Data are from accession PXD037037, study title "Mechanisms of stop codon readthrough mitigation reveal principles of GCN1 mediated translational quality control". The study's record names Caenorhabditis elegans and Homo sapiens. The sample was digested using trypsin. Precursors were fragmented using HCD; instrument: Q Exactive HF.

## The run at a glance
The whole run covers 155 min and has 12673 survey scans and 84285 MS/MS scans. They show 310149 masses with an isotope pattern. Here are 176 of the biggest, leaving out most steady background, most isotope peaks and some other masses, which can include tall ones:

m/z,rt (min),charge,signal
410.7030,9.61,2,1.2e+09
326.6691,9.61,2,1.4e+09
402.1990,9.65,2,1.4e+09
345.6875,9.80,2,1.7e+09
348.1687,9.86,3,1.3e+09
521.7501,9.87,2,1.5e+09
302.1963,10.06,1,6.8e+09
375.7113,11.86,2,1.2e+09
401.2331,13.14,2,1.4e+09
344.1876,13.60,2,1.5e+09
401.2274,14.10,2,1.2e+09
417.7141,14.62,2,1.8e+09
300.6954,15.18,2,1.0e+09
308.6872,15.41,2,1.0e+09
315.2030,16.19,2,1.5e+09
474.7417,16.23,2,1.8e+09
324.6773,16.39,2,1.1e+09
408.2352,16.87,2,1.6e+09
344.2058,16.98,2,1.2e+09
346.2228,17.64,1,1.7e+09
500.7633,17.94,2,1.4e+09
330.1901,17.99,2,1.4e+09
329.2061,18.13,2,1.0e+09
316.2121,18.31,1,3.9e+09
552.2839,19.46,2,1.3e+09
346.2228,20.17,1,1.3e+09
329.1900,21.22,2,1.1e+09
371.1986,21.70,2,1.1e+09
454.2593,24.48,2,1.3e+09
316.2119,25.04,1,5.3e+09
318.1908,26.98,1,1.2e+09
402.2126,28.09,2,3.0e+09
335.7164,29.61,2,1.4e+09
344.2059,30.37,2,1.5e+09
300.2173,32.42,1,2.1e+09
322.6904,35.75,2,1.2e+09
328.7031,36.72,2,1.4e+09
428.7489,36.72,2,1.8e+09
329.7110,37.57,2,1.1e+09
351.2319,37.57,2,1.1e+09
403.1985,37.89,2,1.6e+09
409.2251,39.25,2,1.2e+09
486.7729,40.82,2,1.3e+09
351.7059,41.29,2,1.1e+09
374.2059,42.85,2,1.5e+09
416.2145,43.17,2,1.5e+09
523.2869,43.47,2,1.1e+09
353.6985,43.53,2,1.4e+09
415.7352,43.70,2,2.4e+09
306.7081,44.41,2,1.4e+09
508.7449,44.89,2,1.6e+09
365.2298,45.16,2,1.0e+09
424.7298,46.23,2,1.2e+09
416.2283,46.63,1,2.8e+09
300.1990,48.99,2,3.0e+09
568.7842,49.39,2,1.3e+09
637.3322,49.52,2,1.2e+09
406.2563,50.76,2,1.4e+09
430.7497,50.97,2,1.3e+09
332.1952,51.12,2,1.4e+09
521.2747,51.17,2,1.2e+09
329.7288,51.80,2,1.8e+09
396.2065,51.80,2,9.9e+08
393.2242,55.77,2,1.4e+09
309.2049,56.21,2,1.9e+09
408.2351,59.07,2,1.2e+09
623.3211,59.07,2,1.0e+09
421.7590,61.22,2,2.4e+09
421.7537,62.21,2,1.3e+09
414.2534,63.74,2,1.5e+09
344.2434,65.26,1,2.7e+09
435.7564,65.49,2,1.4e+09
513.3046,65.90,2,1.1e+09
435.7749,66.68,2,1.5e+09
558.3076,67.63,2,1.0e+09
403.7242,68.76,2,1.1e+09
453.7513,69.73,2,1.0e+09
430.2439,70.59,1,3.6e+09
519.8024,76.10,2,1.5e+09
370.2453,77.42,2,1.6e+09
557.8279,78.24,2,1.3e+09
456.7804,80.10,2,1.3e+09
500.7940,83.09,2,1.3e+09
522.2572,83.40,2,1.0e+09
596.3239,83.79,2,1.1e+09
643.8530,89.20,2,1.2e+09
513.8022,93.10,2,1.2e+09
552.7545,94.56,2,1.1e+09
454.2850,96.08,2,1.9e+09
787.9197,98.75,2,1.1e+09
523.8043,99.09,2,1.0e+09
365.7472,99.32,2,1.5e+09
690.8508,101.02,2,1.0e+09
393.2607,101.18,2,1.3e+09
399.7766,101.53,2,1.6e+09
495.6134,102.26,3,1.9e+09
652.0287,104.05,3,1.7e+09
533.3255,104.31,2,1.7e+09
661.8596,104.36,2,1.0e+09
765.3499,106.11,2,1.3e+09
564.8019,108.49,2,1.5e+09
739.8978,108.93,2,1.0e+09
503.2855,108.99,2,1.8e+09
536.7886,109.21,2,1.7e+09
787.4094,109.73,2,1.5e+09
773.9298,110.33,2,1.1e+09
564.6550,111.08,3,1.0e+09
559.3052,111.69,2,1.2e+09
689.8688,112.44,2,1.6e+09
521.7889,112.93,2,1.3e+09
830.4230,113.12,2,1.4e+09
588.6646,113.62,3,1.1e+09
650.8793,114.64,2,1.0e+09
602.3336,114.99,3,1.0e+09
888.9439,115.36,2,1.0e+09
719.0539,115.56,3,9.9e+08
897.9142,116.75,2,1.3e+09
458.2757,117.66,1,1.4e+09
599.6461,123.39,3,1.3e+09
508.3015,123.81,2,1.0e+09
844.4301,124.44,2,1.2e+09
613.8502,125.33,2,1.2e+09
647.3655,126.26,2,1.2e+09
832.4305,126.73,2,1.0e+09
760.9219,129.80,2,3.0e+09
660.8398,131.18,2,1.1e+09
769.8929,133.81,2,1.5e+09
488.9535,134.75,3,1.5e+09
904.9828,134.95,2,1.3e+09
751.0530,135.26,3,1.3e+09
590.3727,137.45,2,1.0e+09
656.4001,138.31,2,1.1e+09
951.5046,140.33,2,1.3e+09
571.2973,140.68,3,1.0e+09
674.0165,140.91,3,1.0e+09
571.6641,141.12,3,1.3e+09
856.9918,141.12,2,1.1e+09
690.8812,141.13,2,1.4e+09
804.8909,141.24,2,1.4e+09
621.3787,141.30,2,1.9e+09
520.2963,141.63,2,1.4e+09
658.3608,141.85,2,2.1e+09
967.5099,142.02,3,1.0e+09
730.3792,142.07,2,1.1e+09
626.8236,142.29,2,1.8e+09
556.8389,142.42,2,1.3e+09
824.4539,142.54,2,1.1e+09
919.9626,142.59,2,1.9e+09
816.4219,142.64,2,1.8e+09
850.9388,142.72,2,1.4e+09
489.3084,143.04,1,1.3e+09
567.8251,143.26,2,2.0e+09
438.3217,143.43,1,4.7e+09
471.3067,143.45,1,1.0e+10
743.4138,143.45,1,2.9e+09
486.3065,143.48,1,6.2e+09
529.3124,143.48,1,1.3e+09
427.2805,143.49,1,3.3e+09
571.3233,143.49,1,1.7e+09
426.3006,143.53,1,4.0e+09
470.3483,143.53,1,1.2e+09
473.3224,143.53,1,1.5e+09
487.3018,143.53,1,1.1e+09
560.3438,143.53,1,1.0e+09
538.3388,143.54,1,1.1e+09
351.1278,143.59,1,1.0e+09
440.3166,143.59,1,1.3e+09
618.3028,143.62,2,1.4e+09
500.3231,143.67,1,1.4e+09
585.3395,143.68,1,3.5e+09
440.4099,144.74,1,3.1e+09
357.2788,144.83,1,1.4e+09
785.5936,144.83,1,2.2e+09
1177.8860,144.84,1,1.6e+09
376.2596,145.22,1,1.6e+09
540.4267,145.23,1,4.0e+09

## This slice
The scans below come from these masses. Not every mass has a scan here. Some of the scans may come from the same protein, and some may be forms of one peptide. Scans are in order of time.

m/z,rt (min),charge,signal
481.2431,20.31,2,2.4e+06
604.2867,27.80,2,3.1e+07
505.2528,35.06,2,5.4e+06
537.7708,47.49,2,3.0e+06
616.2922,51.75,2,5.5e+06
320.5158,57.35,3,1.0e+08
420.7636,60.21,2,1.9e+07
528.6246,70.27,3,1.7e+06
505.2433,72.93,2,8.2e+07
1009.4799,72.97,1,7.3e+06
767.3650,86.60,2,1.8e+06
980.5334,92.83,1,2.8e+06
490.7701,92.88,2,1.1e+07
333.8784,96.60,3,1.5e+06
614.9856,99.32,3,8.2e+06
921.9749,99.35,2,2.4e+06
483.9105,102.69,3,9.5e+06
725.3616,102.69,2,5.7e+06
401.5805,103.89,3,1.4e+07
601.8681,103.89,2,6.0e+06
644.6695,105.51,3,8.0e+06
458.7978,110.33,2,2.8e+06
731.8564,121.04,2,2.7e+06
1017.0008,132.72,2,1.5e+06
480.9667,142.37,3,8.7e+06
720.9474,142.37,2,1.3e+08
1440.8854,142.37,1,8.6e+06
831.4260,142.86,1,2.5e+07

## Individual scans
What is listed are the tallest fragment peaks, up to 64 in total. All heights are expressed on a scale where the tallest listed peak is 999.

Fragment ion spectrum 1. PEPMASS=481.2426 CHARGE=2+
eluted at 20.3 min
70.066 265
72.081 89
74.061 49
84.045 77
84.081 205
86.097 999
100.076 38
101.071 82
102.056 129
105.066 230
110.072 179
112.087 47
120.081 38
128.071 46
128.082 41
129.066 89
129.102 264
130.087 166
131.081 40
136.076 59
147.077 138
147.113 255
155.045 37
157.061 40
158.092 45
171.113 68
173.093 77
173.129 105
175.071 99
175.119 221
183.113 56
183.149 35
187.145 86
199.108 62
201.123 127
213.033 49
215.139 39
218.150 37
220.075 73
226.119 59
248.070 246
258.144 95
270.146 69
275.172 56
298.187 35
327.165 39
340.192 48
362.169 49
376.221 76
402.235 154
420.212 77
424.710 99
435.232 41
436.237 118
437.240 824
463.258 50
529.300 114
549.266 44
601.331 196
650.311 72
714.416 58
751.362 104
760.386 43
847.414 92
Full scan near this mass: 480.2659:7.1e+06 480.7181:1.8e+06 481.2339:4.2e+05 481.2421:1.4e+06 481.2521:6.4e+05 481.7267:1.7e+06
Peptide: SC[Carbamidomethyl]LPQTQK (99%)
From: NADH dehydrogenase [ubiquinone] 1 alpha subcomplex subunit 8 (ndua-8, Q9BL03)
Fragment matches: immonium P = 70.07, immonium T = 74.06, immonium Q-NH3 = 84.05, immonium K-NH3 = 84.08, immonium L/I = 86.10, immonium Q = 101.07, y1-H2O+ = 129.10, y1-NH3+ = 130.09, y1+ = 147.11, a2+ = 220.08, b2+ = 248.07, y2-NH3+ = 258.14, y2+ = 275.17, internal PQT = 327.17, y3+ = 376.22, y5+ = 601.33, y6+ = 714.42

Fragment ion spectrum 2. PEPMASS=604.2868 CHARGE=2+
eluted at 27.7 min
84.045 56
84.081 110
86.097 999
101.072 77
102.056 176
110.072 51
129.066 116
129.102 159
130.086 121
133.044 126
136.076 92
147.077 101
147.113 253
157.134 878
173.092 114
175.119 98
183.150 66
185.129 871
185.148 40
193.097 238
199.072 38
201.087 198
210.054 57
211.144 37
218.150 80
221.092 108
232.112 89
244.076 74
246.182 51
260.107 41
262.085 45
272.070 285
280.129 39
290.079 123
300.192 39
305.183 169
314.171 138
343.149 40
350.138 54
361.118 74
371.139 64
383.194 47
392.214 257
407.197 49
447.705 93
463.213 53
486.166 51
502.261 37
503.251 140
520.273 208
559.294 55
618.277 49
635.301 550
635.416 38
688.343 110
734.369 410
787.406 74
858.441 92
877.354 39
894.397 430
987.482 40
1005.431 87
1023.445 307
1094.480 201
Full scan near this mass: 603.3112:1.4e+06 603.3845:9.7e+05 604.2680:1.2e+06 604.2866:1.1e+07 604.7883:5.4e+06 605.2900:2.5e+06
Peptide: LAEC[Carbamidomethyl]VDQSSAK (99%)
From: NADH dehydrogenase [ubiquinone] 1 alpha subcomplex subunit 8 (ndua-8, Q9BL03)
Fragment matches: immonium E-H2O = 84.05, immonium K-NH3 = 84.08, immonium L/I = 86.10, immonium Q = 101.07, immonium E = 102.06, y1-H2O+ = 129.10, y1-NH3+ = 130.09, immonium C(cam) = 133.04, y1+ = 147.11, a2+ = 157.13, internal AE-CO = 173.09, b2+ = 185.13, internal AE = 201.09, y2+ = 218.15, internal C[Carbamidomethyl]V-CO = 232.11, internal C[Carbamidomethyl]V = 260.11, internal EC[Carbamidomethyl]-CO = 262.09, internal EC[Carbamidomethyl]-H2O = 272.07, internal EC[Carbamidomethyl] = 290.08, y3+ = 305.18, b3+ = 314.17, internal AEC[Carbamidomethyl] = 361.12, y4+ = 392.21, y8++ = 447.71, y5-H2O+ = 502.26, y5-NH3+ = 503.25, y5+ = 520.27, y6-NH3+ = 618.28, y6+ = 635.30, y7+ = 734.37, y8+ = 894.40, y9-H2O+ = 1005.43, y9+ = 1023.45, y10+ = 1094.48
Probable co-eluting peptide: GYEAVEQQQR/2 at m/z 604.29, with y1+ = 175.12, b2+ = 221.09, b3+ = 350.14, y4+ = 559.29, y5+ = 688.34, y6+ = 787.41, y7+ = 858.44, y8+ = 987.48

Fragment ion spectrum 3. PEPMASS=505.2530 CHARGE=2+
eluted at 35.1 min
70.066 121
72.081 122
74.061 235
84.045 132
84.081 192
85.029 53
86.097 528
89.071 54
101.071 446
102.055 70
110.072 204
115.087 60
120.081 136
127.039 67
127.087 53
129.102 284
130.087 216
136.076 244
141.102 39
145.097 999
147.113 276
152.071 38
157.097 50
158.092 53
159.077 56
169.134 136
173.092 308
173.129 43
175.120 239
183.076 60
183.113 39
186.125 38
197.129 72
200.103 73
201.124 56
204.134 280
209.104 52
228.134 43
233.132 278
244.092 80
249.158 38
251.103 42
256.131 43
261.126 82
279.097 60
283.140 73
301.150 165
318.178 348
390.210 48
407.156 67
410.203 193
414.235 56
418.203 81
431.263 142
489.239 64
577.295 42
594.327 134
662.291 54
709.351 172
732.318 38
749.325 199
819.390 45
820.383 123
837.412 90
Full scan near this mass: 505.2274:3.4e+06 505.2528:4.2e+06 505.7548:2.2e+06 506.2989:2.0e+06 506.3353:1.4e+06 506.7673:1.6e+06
Peptide: TAQDYLNGK (99%)
From: 26S proteasome non-ATPase regulatory subunit 13 (rpn-9, Q22253)
Fragment matches: a1+ = 74.06, immonium Q-NH3 = 84.05, immonium K-NH3 = 84.08, immonium L/I = 86.10, immonium Q = 101.07, y1-H2O+ = 129.10, y1-NH3+ = 130.09, immonium Y = 136.08, a2+ = 145.10, y1+ = 147.11, b2+ = 173.09, y2-H2O+ = 186.13, internal AQ = 200.10, y2+ = 204.13, internal LN = 228.13, internal QD = 244.09, internal DY-CO = 251.10, internal DY = 279.10, b3-H2O+ = 283.14, b3+ = 301.15, y3+ = 318.18, internal QDY = 407.16, y7-H2O++ = 410.20, y4-NH3+ = 414.24, y4+ = 431.26, y5-NH3+ = 577.30, y5+ = 594.33, y6+ = 709.35, y7-NH3+ = 820.38, y7+ = 837.41

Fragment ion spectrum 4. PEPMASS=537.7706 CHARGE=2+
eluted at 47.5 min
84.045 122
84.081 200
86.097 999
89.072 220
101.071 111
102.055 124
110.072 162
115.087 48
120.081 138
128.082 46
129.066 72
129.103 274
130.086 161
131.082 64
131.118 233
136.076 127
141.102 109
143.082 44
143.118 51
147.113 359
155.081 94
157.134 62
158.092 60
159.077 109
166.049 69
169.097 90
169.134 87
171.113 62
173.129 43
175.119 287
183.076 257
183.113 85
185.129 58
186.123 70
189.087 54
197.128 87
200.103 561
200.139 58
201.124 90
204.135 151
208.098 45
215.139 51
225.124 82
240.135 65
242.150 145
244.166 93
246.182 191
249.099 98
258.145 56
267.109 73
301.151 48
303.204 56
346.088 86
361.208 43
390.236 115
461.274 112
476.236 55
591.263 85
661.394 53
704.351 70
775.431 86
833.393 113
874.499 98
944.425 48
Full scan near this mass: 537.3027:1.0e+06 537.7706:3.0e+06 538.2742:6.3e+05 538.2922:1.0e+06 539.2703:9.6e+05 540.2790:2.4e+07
Peptide: LQEIDDDVK (99%)
From: MADF domain-containing protein (C38C3.3, A5A8Q7)
Fragment matches: immonium E-H2O = 84.05, immonium K-NH3 = 84.08, immonium L/I = 86.10, immonium Q = 101.07, immonium E = 102.06, y1-H2O+ = 129.10, y1-NH3+ = 130.09, y1+ = 147.11, b2-NH3+ = 225.12, b2+ = 242.15, y2+ = 246.18, internal DDD = 346.09, y3+ = 361.21, y4+ = 476.24, y5+ = 591.26, y6+ = 704.35, y7+ = 833.39, y8-NH3+ = 944.43
Probable co-eluting peptide: AQVNSLASVGK/2 at m/z 537.30, with b2+ = 200.10, y2+ = 204.14, y3+ = 303.20, y4+ = 390.24, y5+ = 461.27, y7+ = 661.39, y8+ = 775.43, y9+ = 874.50

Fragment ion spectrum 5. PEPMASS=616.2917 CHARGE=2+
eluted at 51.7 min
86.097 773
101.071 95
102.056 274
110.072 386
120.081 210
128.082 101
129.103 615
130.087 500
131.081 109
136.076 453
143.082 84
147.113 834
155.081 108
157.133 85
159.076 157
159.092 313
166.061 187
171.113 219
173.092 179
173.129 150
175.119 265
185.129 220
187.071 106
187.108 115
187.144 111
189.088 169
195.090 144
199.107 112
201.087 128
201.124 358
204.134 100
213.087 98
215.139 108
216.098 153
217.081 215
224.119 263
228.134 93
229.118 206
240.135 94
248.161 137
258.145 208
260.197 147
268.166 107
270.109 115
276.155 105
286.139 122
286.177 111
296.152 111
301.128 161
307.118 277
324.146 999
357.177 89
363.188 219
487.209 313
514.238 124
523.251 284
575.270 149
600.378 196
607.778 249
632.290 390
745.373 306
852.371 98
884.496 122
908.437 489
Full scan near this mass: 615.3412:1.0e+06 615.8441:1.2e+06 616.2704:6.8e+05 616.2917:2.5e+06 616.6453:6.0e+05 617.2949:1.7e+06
Peptide: WHYLGPDSEK (99%)
From: Isoform d of Suppressor of aph-1 (sao-1, C6KRN1-4) (or a close relative)
Fragment matches: immonium L/I = 86.10, immonium E = 102.06, immonium H = 110.07, y1-H2O+ = 129.10, y1-NH3+ = 130.09, immonium Y = 136.08, y1+ = 147.11, internal GP = 155.08, immonium W = 159.09, internal LG = 171.11, internal SE-CO = 189.09, internal PD = 213.09, internal SE = 217.08, y2-H2O+ = 258.15, internal LGP = 268.17, internal GPD = 270.11, y2+ = 276.16, a2+ = 296.15, internal HY = 301.13, b2+ = 324.15, y3+ = 363.19, b3+ = 487.21, y9++ = 523.25, y5+ = 575.27, precursor-NH3++ = 607.78, y6+ = 632.29, y7+ = 745.37, y8+ = 908.44

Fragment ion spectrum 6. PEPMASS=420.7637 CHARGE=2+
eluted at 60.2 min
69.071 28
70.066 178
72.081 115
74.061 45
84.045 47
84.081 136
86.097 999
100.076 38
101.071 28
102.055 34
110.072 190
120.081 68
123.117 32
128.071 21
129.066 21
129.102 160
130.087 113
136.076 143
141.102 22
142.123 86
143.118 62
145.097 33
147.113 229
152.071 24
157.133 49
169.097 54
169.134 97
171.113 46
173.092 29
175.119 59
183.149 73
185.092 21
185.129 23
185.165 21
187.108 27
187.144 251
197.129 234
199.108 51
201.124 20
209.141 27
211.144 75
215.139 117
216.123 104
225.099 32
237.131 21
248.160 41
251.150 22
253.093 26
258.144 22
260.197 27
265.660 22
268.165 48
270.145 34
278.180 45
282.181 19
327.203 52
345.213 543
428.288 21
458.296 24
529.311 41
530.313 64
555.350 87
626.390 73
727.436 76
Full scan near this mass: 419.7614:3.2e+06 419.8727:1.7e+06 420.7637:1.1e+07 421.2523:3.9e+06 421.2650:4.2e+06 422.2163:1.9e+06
Peptide: ITAPIPTK (99%)
From: Large ribosomal subunit protein uL14m (CELE_F45E12.5, Q20430)
Fragment matches: immonium P = 70.07, immonium T = 74.06, immonium K-NH3 = 84.08, immonium L/I = 86.10, y1-H2O+ = 129.10, y1-NH3+ = 130.09, internal AP-CO = 141.10, internal TA-CO = 145.10, y1+ = 147.11, internal AP = 169.10, internal PT-CO = 171.11, internal TA = 173.09, internal PI-CO = 183.15, a2+ = 187.14, b2-H2O+ = 197.13, internal PT = 199.11, internal PI = 211.14, b2+ = 215.14, y2+ = 248.16, b3-H2O+ = 268.17, internal TAP = 270.15, y5++ = 278.18, internal API = 282.18, y3-H2O+ = 327.20, y3+ = 345.21, y4+ = 458.30, y5+ = 555.35, y6+ = 626.39, y7+ = 727.44

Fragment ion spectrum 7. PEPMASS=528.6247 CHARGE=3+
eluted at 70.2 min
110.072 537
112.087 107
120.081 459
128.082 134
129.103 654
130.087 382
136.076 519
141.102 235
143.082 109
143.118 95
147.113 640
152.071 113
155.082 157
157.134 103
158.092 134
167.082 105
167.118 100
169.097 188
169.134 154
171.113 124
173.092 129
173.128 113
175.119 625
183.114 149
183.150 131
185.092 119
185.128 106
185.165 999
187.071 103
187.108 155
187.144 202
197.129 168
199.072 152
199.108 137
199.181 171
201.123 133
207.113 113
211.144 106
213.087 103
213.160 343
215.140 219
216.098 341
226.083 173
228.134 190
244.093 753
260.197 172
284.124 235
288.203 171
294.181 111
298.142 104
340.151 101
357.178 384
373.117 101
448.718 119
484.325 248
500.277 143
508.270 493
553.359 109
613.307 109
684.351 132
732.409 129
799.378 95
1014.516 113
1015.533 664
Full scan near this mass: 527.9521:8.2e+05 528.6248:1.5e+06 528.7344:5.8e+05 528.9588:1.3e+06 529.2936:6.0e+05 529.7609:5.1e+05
Peptide: VLNELPADYH[Oxidation]LRK (15%) / VLNELP[Oxidation]ADYHLRK (15%)
Same sequence; the site is what is uncertain.
From: NADH dehydrogenase [ubiquinone] 1 alpha subcomplex subunit 8 (ndua-8, Q9BL03), if the peptide is right
Fragment matches, assuming the first: immonium H = 110.07, immonium R-NH3 = 112.09, y1-H2O+ = 129.10, y1-NH3+ = 130.09, immonium Y = 136.08, y1+ = 147.11, a2+ = 185.17, b2+ = 213.16, internal PAD = 284.12, internal LNE = 357.18, y8++ = 508.27, y5+ = 732.41, y8+ = 1015.53

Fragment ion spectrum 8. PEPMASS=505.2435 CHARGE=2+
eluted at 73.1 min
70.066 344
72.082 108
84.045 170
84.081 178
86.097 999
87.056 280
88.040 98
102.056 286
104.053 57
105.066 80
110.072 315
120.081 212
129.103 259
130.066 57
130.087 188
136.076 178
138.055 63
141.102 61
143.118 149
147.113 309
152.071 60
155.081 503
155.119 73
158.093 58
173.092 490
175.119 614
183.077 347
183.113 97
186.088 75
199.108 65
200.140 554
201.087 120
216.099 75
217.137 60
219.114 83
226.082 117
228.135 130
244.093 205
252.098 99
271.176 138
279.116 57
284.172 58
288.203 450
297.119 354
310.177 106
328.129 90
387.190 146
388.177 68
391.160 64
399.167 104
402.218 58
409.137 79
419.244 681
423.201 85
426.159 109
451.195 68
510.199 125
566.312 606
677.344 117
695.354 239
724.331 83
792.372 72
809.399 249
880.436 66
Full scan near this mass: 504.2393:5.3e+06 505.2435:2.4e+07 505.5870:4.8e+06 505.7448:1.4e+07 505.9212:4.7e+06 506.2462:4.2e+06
Peptide: EANEFMLR (99%)
From: NADH dehydrogenase [ubiquinone] 1 alpha subcomplex subunit 8 (ndua-8, Q9BL03)
Fragment matches: immonium E-H2O = 84.05, immonium L/I = 86.10, immonium N = 87.06, a1+ = 102.06, immonium M = 104.05, immonium F = 120.08, y1-NH3+ = 158.09, a2+ = 173.09, y1+ = 175.12, b2-H2O+ = 183.08, internal AN = 186.09, b2+ = 201.09, internal NE-CO = 216.10, internal NE-H2O = 226.08, internal NE = 244.09, y2-NH3+ = 271.18, internal FM = 279.12, y2+ = 288.20, b3-H2O+ = 297.12, internal NEF = 391.16, y3-NH3+ = 402.22, y3+ = 419.24, b4-H2O+ = 426.16, y4+ = 566.31, y5-H2O+ = 677.34, y5+ = 695.35, y6-NH3+ = 792.37, y6+ = 809.40, y7+ = 880.44

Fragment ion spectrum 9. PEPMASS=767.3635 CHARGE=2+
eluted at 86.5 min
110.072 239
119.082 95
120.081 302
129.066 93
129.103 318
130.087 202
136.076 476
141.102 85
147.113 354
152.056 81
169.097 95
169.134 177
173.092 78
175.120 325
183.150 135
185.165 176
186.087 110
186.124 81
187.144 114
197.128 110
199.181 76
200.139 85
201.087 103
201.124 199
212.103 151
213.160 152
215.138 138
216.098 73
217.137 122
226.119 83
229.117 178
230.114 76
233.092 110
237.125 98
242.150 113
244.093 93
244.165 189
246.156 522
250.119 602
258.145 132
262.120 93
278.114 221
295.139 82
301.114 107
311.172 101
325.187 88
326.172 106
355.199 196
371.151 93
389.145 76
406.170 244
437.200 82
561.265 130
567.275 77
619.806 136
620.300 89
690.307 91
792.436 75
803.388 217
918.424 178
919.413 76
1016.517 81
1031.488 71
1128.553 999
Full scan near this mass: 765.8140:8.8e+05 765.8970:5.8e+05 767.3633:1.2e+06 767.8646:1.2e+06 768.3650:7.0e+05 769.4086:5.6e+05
Peptide: NYQPIDLEAEDAR (99%)
From: Hemicentin (him-4, G5EG33)
Fragment matches: immonium Y = 136.08, internal EA-CO = 173.09, y1+ = 175.12, internal EA = 201.09, internal ID-CO = 201.12, internal QP = 226.12, internal ID = 229.12, y2+ = 246.16, a2+ = 250.12, b2+ = 278.11, internal PID = 326.17, b3-NH3+ = 389.15, b3+ = 406.17, y5+ = 561.27, y11-H2O++ = 619.81, y11-NH3++ = 620.30, y6+ = 690.31, y7+ = 803.39, y8+ = 918.42, y9+ = 1031.49, y10+ = 1128.55

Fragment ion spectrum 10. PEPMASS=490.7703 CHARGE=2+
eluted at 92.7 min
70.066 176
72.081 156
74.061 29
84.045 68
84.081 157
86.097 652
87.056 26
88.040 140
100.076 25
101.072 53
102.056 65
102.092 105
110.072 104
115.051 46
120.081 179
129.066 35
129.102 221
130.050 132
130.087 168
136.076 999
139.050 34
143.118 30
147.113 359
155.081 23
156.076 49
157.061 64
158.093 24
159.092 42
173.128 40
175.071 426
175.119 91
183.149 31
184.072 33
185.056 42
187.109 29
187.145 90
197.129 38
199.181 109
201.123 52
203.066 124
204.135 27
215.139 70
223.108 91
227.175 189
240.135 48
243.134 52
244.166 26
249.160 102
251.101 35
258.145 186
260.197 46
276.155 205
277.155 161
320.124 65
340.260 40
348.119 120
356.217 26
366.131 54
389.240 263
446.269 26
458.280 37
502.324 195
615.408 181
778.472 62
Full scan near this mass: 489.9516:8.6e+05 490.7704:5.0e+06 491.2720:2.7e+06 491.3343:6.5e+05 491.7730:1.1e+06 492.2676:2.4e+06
Peptide: DSYLILEK (99%)
From: 26S protease regulatory subunit 6A (rpt-5, O76371)
Fragment matches: immonium E-H2O = 84.05, immonium K-NH3 = 84.08, immonium L/I = 86.10, a1+ = 88.04, immonium E = 102.06, y1-H2O+ = 129.10, y1-NH3+ = 130.09, immonium Y = 136.08, y1+ = 147.11, a2+ = 175.07, b2-H2O+ = 185.06, internal LI-CO = 199.18, b2+ = 203.07, internal LE-CO = 215.14, internal SY-CO = 223.11, internal LI = 227.18, internal LE = 243.13, internal YL-CO = 249.16, internal SY = 251.10, y2-H2O+ = 258.15, y2+ = 276.16, internal YL = 277.16, internal LIL = 340.26, b3-H2O+ = 348.12, internal ILE = 356.22, b3+ = 366.13, y3+ = 389.24, y4+ = 502.32, y5+ = 615.41, y6+ = 778.47

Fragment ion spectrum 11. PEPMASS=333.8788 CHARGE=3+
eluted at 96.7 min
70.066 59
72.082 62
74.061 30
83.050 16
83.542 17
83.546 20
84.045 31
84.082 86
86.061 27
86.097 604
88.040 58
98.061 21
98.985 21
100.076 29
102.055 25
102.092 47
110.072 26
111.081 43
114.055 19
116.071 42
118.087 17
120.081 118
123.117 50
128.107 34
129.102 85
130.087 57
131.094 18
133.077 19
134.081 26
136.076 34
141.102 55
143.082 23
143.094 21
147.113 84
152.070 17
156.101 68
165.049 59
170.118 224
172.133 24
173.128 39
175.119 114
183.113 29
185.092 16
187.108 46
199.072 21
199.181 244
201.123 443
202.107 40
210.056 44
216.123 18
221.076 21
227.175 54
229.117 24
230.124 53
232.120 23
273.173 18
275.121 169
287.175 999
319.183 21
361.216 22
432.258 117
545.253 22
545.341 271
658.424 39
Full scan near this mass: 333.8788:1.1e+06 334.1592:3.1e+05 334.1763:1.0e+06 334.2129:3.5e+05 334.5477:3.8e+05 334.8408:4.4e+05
Peptide: DILILAK[Carboxymethyl]R (65%)
From: Small ribosomal subunit protein eS7 (rps-7, Q23312), if the peptide is right
Fragment matches: immonium L/I = 86.10, a1+ = 88.04, y1+ = 175.12, a2+ = 201.12, b2+ = 229.12, y4++ = 273.17, y2+ = 361.22, y3+ = 432.26, y4+ = 545.34, y5+ = 658.42

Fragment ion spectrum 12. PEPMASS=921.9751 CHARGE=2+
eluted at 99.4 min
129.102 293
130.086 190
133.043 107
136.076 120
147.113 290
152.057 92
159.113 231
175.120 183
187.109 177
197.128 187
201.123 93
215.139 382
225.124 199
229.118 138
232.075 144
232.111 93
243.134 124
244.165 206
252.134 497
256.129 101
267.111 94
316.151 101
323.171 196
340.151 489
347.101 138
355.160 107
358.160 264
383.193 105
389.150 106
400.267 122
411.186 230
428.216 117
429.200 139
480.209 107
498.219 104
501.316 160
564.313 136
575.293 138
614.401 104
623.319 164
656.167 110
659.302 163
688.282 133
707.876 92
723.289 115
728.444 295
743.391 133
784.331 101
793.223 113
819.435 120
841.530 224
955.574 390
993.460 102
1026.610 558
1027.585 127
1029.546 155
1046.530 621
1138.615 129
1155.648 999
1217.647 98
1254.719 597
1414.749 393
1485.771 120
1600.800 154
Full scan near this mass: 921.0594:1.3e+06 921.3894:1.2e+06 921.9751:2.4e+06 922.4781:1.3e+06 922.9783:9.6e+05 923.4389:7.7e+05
Peptide: ELDAC[Carbamidomethyl]VEANLNLTRPK (99%)
From: NADH dehydrogenase [ubiquinone] 1 alpha subcomplex subunit 8 (ndua-8, Q9BL03)
Fragment matches: y1-H2O+ = 129.10, y1-NH3+ = 130.09, immonium C(cam) = 133.04, y1+ = 147.11, internal LD-CO = 201.12, a2+ = 215.14, b2-H2O+ = 225.12, internal LD = 229.12, internal AC[Carbamidomethyl] = 232.08, b2+ = 243.13, y2+ = 244.17, b3-H2O+ = 340.15, internal DAC[Carbamidomethyl] = 347.10, b3+ = 358.16, internal C[Carbamidomethyl]VE = 389.15, y3+ = 400.27, b4-H2O+ = 411.19, internal EANL = 428.22, b4+ = 429.20, y4+ = 501.32, y5+ = 614.40, y12++ = 707.88, y6+ = 728.44, y13++ = 743.39, y7+ = 841.53, y8+ = 955.57, y9+ = 1026.61, y10-NH3+ = 1138.62, y10+ = 1155.65, y11+ = 1254.72, y12+ = 1414.75, y13+ = 1485.77, y14+ = 1600.80

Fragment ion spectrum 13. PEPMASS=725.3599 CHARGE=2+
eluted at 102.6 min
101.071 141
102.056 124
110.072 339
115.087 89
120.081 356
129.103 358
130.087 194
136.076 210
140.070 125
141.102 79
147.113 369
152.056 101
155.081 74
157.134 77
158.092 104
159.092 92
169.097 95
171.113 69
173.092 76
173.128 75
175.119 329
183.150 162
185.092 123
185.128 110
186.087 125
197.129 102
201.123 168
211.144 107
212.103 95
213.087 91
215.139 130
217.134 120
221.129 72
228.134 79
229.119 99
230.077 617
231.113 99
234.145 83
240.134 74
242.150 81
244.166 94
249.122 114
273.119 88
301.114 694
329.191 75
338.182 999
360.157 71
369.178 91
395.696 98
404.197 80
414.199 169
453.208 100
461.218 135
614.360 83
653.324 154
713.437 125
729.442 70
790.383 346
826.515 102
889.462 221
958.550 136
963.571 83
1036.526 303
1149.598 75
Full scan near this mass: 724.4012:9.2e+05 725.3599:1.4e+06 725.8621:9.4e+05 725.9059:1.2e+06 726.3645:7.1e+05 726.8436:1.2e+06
Peptide: DNALFVHSLDYR (99%)
From: Putative endoplasmic reticulum metallopeptidase 1-A (B0495.7, Q09216)
Fragment matches: immonium H = 110.07, immonium F = 120.08, immonium Y = 136.08, internal AL-CO = 157.13, y1-NH3+ = 158.09, internal SL-CO = 173.13, y1+ = 175.12, internal AL = 185.13, internal NA = 186.09, internal SL = 201.12, internal LD = 229.12, b2+ = 230.08, a3+ = 273.12, b3+ = 301.11, y2+ = 338.18, y6++ = 395.70, b4+ = 414.20, y3+ = 453.21, y5+ = 653.32, y6+ = 790.38, y8+ = 1036.53, y9+ = 1149.60

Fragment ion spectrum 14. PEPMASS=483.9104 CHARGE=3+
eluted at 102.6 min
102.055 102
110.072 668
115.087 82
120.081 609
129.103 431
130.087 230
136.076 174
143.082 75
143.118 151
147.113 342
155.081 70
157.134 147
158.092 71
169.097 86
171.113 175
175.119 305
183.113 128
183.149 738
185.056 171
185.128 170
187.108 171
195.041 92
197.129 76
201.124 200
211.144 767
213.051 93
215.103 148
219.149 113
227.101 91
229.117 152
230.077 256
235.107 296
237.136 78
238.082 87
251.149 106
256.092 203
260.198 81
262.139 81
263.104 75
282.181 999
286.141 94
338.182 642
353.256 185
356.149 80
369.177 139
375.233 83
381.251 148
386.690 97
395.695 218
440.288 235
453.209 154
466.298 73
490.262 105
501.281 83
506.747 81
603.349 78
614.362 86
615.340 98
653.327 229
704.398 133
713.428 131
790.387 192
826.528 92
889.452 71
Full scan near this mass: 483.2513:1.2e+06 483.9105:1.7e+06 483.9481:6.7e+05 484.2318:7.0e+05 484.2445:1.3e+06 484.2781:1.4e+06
Same neutral mass as scan 13, at another charge and at about the same time. Shared peaks include scan 13's b2+, y1+, y2+, y3+, y5+, y6+ and y6++.
Peptide: DNALFVHSLDYR (99%)
From: Putative endoplasmic reticulum metallopeptidase 1-A (B0495.7, Q09216)
Fragment matches: immonium H = 110.07, immonium F = 120.08, immonium Y = 136.08, y1-NH3+ = 158.09, y1+ = 175.12, b2-NH3+ = 213.05, b2+ = 230.08, y2+ = 338.18, y6-H2O++ = 386.69, y6++ = 395.70, y3+ = 453.21, y5+ = 653.33, y6+ = 790.39, y7+ = 889.45

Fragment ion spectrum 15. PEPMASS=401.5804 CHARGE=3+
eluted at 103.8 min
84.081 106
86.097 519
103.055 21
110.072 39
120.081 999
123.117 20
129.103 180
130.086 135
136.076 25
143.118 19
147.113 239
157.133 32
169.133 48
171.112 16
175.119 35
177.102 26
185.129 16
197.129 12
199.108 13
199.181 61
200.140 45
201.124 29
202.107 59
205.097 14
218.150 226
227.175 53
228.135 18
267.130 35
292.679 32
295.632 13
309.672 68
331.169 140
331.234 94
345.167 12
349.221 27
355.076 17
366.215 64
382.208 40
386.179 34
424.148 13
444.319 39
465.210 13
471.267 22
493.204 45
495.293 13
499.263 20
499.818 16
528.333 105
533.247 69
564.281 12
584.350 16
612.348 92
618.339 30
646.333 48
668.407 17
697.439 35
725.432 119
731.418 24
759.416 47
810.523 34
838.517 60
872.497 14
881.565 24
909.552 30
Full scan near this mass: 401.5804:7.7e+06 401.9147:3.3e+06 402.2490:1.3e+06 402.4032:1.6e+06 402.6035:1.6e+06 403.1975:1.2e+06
Peptide: FGGRDILILAK (99%)
From: Small ribosomal subunit protein eS7 (rps-7, Q23312)
Fragment matches: immonium K-NH3 = 84.08, immonium L/I = 86.10, immonium F = 120.08, y1-H2O+ = 129.10, y1-NH3+ = 130.09, y1+ = 147.11, internal LA-CO = 157.13, a2+ = 177.10, internal LA = 185.13, internal IL-CO = 199.18, y2-H2O+ = 200.14, y2-NH3+ = 201.12, b2+ = 205.10, y2+ = 218.15, internal IL = 227.18, b5++ = 267.13, y3+ = 331.23, internal GGRD = 386.18, y4+ = 444.32, y9++ = 499.82, y10++ = 528.33, b5+ = 533.25, a6+ = 618.34, b6+ = 646.33, a7+ = 731.42, b7+ = 759.42, b8+ = 872.50

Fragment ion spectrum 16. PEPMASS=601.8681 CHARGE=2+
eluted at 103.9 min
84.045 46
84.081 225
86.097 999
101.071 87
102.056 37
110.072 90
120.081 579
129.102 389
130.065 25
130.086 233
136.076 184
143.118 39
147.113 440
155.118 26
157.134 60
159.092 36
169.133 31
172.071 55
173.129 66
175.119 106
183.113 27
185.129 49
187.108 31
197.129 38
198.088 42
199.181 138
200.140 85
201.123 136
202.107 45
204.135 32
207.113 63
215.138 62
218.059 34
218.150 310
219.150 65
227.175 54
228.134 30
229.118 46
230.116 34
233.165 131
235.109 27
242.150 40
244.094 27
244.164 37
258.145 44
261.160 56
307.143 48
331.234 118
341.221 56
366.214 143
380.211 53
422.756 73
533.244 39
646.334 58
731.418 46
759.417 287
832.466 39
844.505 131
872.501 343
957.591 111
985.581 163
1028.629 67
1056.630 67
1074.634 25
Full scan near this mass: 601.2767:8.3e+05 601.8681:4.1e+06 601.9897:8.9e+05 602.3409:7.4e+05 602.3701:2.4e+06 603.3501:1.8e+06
Same neutral mass as scan 15, at another charge and at about the same time. Shared peaks include scan 15's b5+, b6+, b7+, b8+, y1+, y2+ and y3+.
Peptide: FGGRDILILAK (99%)
From: Small ribosomal subunit protein eS7 (rps-7, Q23312)
Fragment matches: immonium K-NH3 = 84.08, immonium L/I = 86.10, immonium F = 120.08, y1-H2O+ = 129.10, y1-NH3+ = 130.09, y1+ = 147.11, internal LA-CO = 157.13, internal LA = 185.13, internal IL-CO = 199.18, y2-H2O+ = 200.14, y2-NH3+ = 201.12, y2+ = 218.15, internal IL = 227.18, internal DI = 229.12, y3+ = 331.23, b7++ = 380.21, b5+ = 533.24, b6+ = 646.33, a7+ = 731.42, b7+ = 759.42, a8+ = 844.51, b8+ = 872.50, a9+ = 957.59, b9+ = 985.58, a10+ = 1028.63, b10+ = 1056.63

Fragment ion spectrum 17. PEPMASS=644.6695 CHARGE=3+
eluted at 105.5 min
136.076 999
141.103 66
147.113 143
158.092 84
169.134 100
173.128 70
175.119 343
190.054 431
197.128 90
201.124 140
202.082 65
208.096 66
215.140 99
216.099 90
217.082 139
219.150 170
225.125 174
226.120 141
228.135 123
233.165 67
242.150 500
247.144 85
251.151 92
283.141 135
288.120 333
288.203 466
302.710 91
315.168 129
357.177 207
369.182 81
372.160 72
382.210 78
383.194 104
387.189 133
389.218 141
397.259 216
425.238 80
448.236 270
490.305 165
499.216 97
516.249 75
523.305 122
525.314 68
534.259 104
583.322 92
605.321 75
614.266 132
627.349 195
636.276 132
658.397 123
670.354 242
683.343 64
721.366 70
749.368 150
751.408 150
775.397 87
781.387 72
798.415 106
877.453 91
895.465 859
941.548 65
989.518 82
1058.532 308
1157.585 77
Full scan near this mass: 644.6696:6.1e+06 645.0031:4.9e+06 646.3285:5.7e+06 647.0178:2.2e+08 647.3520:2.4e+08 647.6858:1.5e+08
Peptide: LQFVSEAVYPQSADHLK (99%)
From: MADF domain-containing protein (C38C3.3, A5A8Q7)
Fragment matches: immonium Y = 136.08, y1+ = 147.11, internal QS = 216.10, internal SE = 217.08, internal FV-CO = 219.15, b2-NH3+ = 225.13, internal PQ = 226.12, b2+ = 242.15, internal FV = 247.14, internal HL = 251.15, internal SEA = 288.12, internal VSEA = 387.19, b3+ = 389.22, y3+ = 397.26, y8++ = 448.24, internal PQSAD = 499.22, y5+ = 583.32, internal PQSADH = 636.28, y6+ = 670.35, b7+ = 775.40, y7-NH3+ = 781.39, y7+ = 798.42, y8-H2O+ = 877.45, y8+ = 895.47, y9+ = 1058.53, y10+ = 1157.59

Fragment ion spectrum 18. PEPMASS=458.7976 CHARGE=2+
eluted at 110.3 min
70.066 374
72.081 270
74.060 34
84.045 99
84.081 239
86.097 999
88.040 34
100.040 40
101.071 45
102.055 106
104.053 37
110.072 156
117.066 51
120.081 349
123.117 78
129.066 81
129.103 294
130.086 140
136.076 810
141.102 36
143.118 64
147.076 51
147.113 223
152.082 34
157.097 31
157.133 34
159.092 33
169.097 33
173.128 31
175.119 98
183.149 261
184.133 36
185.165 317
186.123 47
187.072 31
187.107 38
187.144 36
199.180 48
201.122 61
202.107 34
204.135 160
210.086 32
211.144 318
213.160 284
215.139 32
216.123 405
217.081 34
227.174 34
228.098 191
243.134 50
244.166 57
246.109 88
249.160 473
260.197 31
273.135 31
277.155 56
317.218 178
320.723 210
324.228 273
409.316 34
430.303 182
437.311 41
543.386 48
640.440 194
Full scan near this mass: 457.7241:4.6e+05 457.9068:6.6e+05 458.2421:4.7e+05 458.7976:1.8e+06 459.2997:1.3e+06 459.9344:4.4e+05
Peptide: LYPIILGK (95%)
From: Hemicentin (him-4, G5EG33)
Fragment matches: immonium P = 70.07, immonium K-NH3 = 84.08, immonium L/I = 86.10, y1-H2O+ = 129.10, y1-NH3+ = 130.09, immonium Y = 136.08, y1+ = 147.11, internal PI-CO = 183.15, y2-H2O+ = 186.12, y2-NH3+ = 187.11, internal II-CO = 199.18, y2+ = 204.14, internal PI = 211.14, internal II = 227.17, a2+ = 249.16, b2+ = 277.16, y3+ = 317.22, y6++ = 320.72, internal PII = 324.23, y4+ = 430.30, internal PIIL = 437.31, y5+ = 543.39, y6+ = 640.44

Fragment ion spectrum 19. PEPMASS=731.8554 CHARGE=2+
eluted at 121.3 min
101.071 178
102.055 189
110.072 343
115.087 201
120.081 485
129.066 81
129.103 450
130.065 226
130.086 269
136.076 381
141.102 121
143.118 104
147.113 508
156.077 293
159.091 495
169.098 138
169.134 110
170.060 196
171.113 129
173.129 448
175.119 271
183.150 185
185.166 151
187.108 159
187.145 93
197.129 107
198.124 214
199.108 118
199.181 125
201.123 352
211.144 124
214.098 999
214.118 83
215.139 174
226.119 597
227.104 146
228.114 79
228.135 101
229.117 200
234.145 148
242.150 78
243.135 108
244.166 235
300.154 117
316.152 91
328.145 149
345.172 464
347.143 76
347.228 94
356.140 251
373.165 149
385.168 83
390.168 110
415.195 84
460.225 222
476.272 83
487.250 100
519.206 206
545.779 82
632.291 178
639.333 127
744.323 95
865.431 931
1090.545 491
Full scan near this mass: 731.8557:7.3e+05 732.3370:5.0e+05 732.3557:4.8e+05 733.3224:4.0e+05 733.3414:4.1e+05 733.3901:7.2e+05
Peptide: WWPQPEYELSK (99%)
From: Large ribosomal subunit protein uL14m (CELE_F45E12.5, Q20430)
Fragment matches: immonium Q = 101.07, immonium E = 102.06, y1-H2O+ = 129.10, y1-NH3+ = 130.09, immonium Y = 136.08, y1+ = 147.11, immonium W = 159.09, y2+ = 234.15, a2+ = 345.17, y3+ = 347.23, b2+ = 373.17, internal PEY = 390.17, y4+ = 476.27, internal PEYE = 519.21, y9++ = 545.78, internal PEYEL = 632.29, y5+ = 639.33, internal PQPEYE = 744.32, y7+ = 865.43, y9+ = 1090.55

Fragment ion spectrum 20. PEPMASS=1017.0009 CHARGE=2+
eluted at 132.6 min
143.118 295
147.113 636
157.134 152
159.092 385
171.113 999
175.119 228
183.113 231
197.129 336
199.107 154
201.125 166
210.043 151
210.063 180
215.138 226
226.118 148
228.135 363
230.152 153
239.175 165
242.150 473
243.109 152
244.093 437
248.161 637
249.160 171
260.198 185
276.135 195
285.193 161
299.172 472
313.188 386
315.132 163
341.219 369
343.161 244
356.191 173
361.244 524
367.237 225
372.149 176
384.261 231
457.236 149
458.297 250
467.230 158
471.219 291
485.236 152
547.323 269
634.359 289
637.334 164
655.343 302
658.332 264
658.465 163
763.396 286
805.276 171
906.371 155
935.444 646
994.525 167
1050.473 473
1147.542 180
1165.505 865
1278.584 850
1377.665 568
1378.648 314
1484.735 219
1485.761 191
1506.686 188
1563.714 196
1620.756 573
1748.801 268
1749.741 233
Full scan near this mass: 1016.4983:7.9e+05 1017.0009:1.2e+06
Peptide: VALGAGGEVLDDGDESWITK with an M+1 precursor (99%)
From: ANK_REP_REGION domain-containing protein (CELE_F22G12.4, O45398)
Fragment matches: a2+ = 143.12, y1+ = 147.11, immonium W = 159.09, b2+ = 171.11, internal IT-H2O = 197.13, internal IT = 215.14, y2-H2O+ = 230.15, internal ALG = 242.15, internal GAGG = 243.11, internal GGE = 244.09, y2+ = 248.16, internal LGAG = 299.17, internal ALGA = 313.19, internal AGGE = 315.13, b4+ = 341.22, internal GGEV = 343.16, y3+ = 361.24, y4+ = 547.32, y5+ = 634.36, b8-H2O+ = 637.33, b8+ = 655.34, y6+ = 763.40, y8+ = 935.44, y9+ = 1050.47, y10+ = 1165.51, y11+ = 1278.58, y12+ = 1377.67, y13+ = 1506.69, y14+ = 1563.71, y15+ = 1620.76, y17+ = 1748.80

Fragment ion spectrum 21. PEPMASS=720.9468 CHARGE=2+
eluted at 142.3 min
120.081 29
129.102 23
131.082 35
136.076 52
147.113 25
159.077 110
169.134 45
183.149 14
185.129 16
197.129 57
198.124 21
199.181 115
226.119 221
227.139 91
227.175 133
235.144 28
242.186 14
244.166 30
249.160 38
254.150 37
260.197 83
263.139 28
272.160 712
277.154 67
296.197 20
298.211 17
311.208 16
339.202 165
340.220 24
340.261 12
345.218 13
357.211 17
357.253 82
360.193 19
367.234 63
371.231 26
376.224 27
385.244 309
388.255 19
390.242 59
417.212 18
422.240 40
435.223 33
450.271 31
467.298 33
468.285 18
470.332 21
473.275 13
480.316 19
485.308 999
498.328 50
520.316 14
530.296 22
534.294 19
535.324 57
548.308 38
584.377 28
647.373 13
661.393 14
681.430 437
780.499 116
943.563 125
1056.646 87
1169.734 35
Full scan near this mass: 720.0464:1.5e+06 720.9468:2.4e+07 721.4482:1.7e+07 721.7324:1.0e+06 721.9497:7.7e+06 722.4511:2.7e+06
Peptide: SAIIIYVPVPQLK (99%)
From: Small ribosomal subunit protein eS7 (rps-7, Q23312)
Fragment matches: y1-H2O+ = 129.10, a2+ = 131.08, immonium Y = 136.08, y1+ = 147.11, b2+ = 159.08, internal VP-CO = 169.13, internal AI = 185.13, internal VP = 197.13, internal PQ-CO = 198.12, internal II-CO = 199.18, internal PQ = 226.12, internal II = 227.18, internal YV-CO = 235.14, y2-H2O+ = 242.19, a3+ = 244.17, internal IY-CO = 249.16, b3-H2O+ = 254.15, y2+ = 260.20, internal YV = 263.14, b3+ = 272.16, internal IY = 277.15, internal VPV = 296.20, internal AII = 298.21, internal PQL = 339.20, internal III = 340.26, a4+ = 357.25, internal YVP = 360.19, b4-H2O+ = 367.23, y3-NH3+ = 371.23, internal IYV = 376.22, b4+ = 385.24, y3+ = 388.26, internal IIY = 390.24, internal PVPQ = 422.24, y4-H2O+ = 467.30, y4-NH3+ = 468.29, a5+ = 470.33, internal IYVP = 473.28, b5-H2O+ = 480.32, y4+ = 485.31, b5+ = 498.33, y9-NH3++ = 520.32, internal PVPQL = 535.32, y5+ = 584.38, b6+ = 661.39, y6+ = 681.43, y7+ = 780.50, y8+ = 943.56, y9+ = 1056.65, y10+ = 1169.73

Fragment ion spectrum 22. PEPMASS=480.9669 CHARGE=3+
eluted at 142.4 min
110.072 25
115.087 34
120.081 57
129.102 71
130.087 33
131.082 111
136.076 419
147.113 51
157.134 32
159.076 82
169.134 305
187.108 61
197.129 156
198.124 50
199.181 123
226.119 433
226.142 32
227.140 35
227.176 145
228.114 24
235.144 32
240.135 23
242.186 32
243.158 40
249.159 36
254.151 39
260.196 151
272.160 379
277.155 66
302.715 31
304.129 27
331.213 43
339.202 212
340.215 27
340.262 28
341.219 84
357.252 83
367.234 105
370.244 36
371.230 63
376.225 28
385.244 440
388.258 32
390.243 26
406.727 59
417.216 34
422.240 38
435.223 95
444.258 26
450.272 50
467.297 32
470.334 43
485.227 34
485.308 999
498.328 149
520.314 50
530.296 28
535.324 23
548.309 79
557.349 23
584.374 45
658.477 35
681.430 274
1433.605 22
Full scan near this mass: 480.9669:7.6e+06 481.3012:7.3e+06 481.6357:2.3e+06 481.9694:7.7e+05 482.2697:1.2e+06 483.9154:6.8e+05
The same neutral mass as scan 21, in a different charge state and at about the same time. Shared peaks include that scan's b4+, b5+, y1+, y2+, y3+, y4+, y5+ and y6+.
Peptide: SAIIIYVPVPQLK (99%)
From: Small ribosomal subunit protein eS7 (rps-7, Q23312)
Fragment matches: y1-H2O+ = 129.10, y1-NH3+ = 130.09, a2+ = 131.08, immonium Y = 136.08, y1+ = 147.11, b2+ = 159.08, internal VP-CO = 169.13, internal VP = 197.13, internal PQ-CO = 198.12, internal II-CO = 199.18, internal PQ = 226.12, internal II = 227.18, y2-H2O+ = 242.19, y4++ = 243.16, internal IY-CO = 249.16, b3-H2O+ = 254.15, y2+ = 260.20, b3+ = 272.16, internal IY = 277.16, internal PQL = 339.20, internal III = 340.26, y6++ = 341.22, a4+ = 357.25, b4-H2O+ = 367.23, y3-H2O+ = 370.24, y3-NH3+ = 371.23, internal IYV = 376.23, b4+ = 385.24, y3+ = 388.26, internal PVPQ = 422.24, y4-H2O+ = 467.30, a5+ = 470.33, y4+ = 485.31, b5+ = 498.33, y9-NH3++ = 520.31, internal PVPQL = 535.32, y5+ = 584.37, y6+ = 681.43

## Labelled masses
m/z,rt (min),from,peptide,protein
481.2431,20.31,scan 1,SC[Carbamidomethyl]LPQTQK,ndua-8
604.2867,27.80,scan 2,LAEC[Carbamidomethyl]VDQSSAK,ndua-8
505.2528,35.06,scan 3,TAQDYLNGK,rpn-9
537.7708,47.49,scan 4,LQEIDDDVK,C38C3.3
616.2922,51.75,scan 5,WHYLGPDSEK,sao-1 (or a close relative)
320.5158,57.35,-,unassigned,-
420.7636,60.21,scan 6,ITAPIPTK,Large ribosomal subunit protein uL14m (Q20430)
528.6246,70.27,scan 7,VLNELPADYH[Oxidation]LRK (only a guess),"ndua-8, if the peptide is right"
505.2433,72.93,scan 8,EANEFMLR,ndua-8
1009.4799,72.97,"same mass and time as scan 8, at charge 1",EANEFMLR,ndua-8
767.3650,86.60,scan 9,NYQPIDLEAEDAR,him-4
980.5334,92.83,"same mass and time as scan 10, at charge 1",DSYLILEK,rpt-5
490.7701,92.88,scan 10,DSYLILEK,rpt-5
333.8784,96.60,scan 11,DILILAK[Carboxymethyl]R (uncertain),"rps-7, if the peptide is right"
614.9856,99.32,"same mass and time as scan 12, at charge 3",ELDAC[Carbamidomethyl]VEANLNLTRPK,ndua-8
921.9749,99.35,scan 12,ELDAC[Carbamidomethyl]VEANLNLTRPK,ndua-8
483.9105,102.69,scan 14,DNALFVHSLDYR,B0495.7
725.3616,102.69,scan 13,DNALFVHSLDYR,B0495.7
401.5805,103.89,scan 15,FGGRDILILAK,rps-7
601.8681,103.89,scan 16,FGGRDILILAK,rps-7
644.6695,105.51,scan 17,LQFVSEAVYPQSADHLK,C38C3.3
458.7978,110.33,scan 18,LYPIILGK,him-4
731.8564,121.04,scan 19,WWPQPEYELSK,Large ribosomal subunit protein uL14m (Q20430)
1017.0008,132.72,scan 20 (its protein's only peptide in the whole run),VALGAGGEVLDDGDESWITK with an M+1 precursor,ANK_REP_REGION domain-containing protein (O45398) (rests on one peptide)
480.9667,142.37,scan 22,SAIIIYVPVPQLK,rps-7
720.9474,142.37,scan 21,SAIIIYVPVPQLK,rps-7
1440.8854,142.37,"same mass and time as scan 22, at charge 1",SAIIIYVPVPQLK,rps-7
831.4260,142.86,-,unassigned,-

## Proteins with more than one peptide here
- Scans 1, 2, 8 and 12: 4 peptides of NADH dehydrogenase [ubiquinone] 1 alpha subcomplex subunit 8 (ndua-8, Q9BL03). These scans cover residues 42-49, 80-98 and 110-125 of its 183 residues. Scan 7 may belong here too.
- Scans 4 and 17: 2 peptides of MADF domain-containing protein (C38C3.3, A5A8Q7). These scans cover residues 247-263 and 265-273 of its 304 residues.
- Scans 6 and 19: 2 peptides of Large ribosomal subunit protein uL14m (CELE_F45E12.5, Q20430). These scans cover residues 33-43 and 151-158 of its 179 residues.
- Scans 9 and 18: 2 peptides of Hemicentin (him-4, G5EG33). These scans cover residues 2229-2241 and 2862-2869 of its 5198 residues.
- Scans 15, 16, 21 and 22: 2 peptides of Small ribosomal subunit protein eS7 (rps-7, Q23312). These scans cover residues 57-69 and 86-96 of its 194 residues. Scan 11 may belong here too.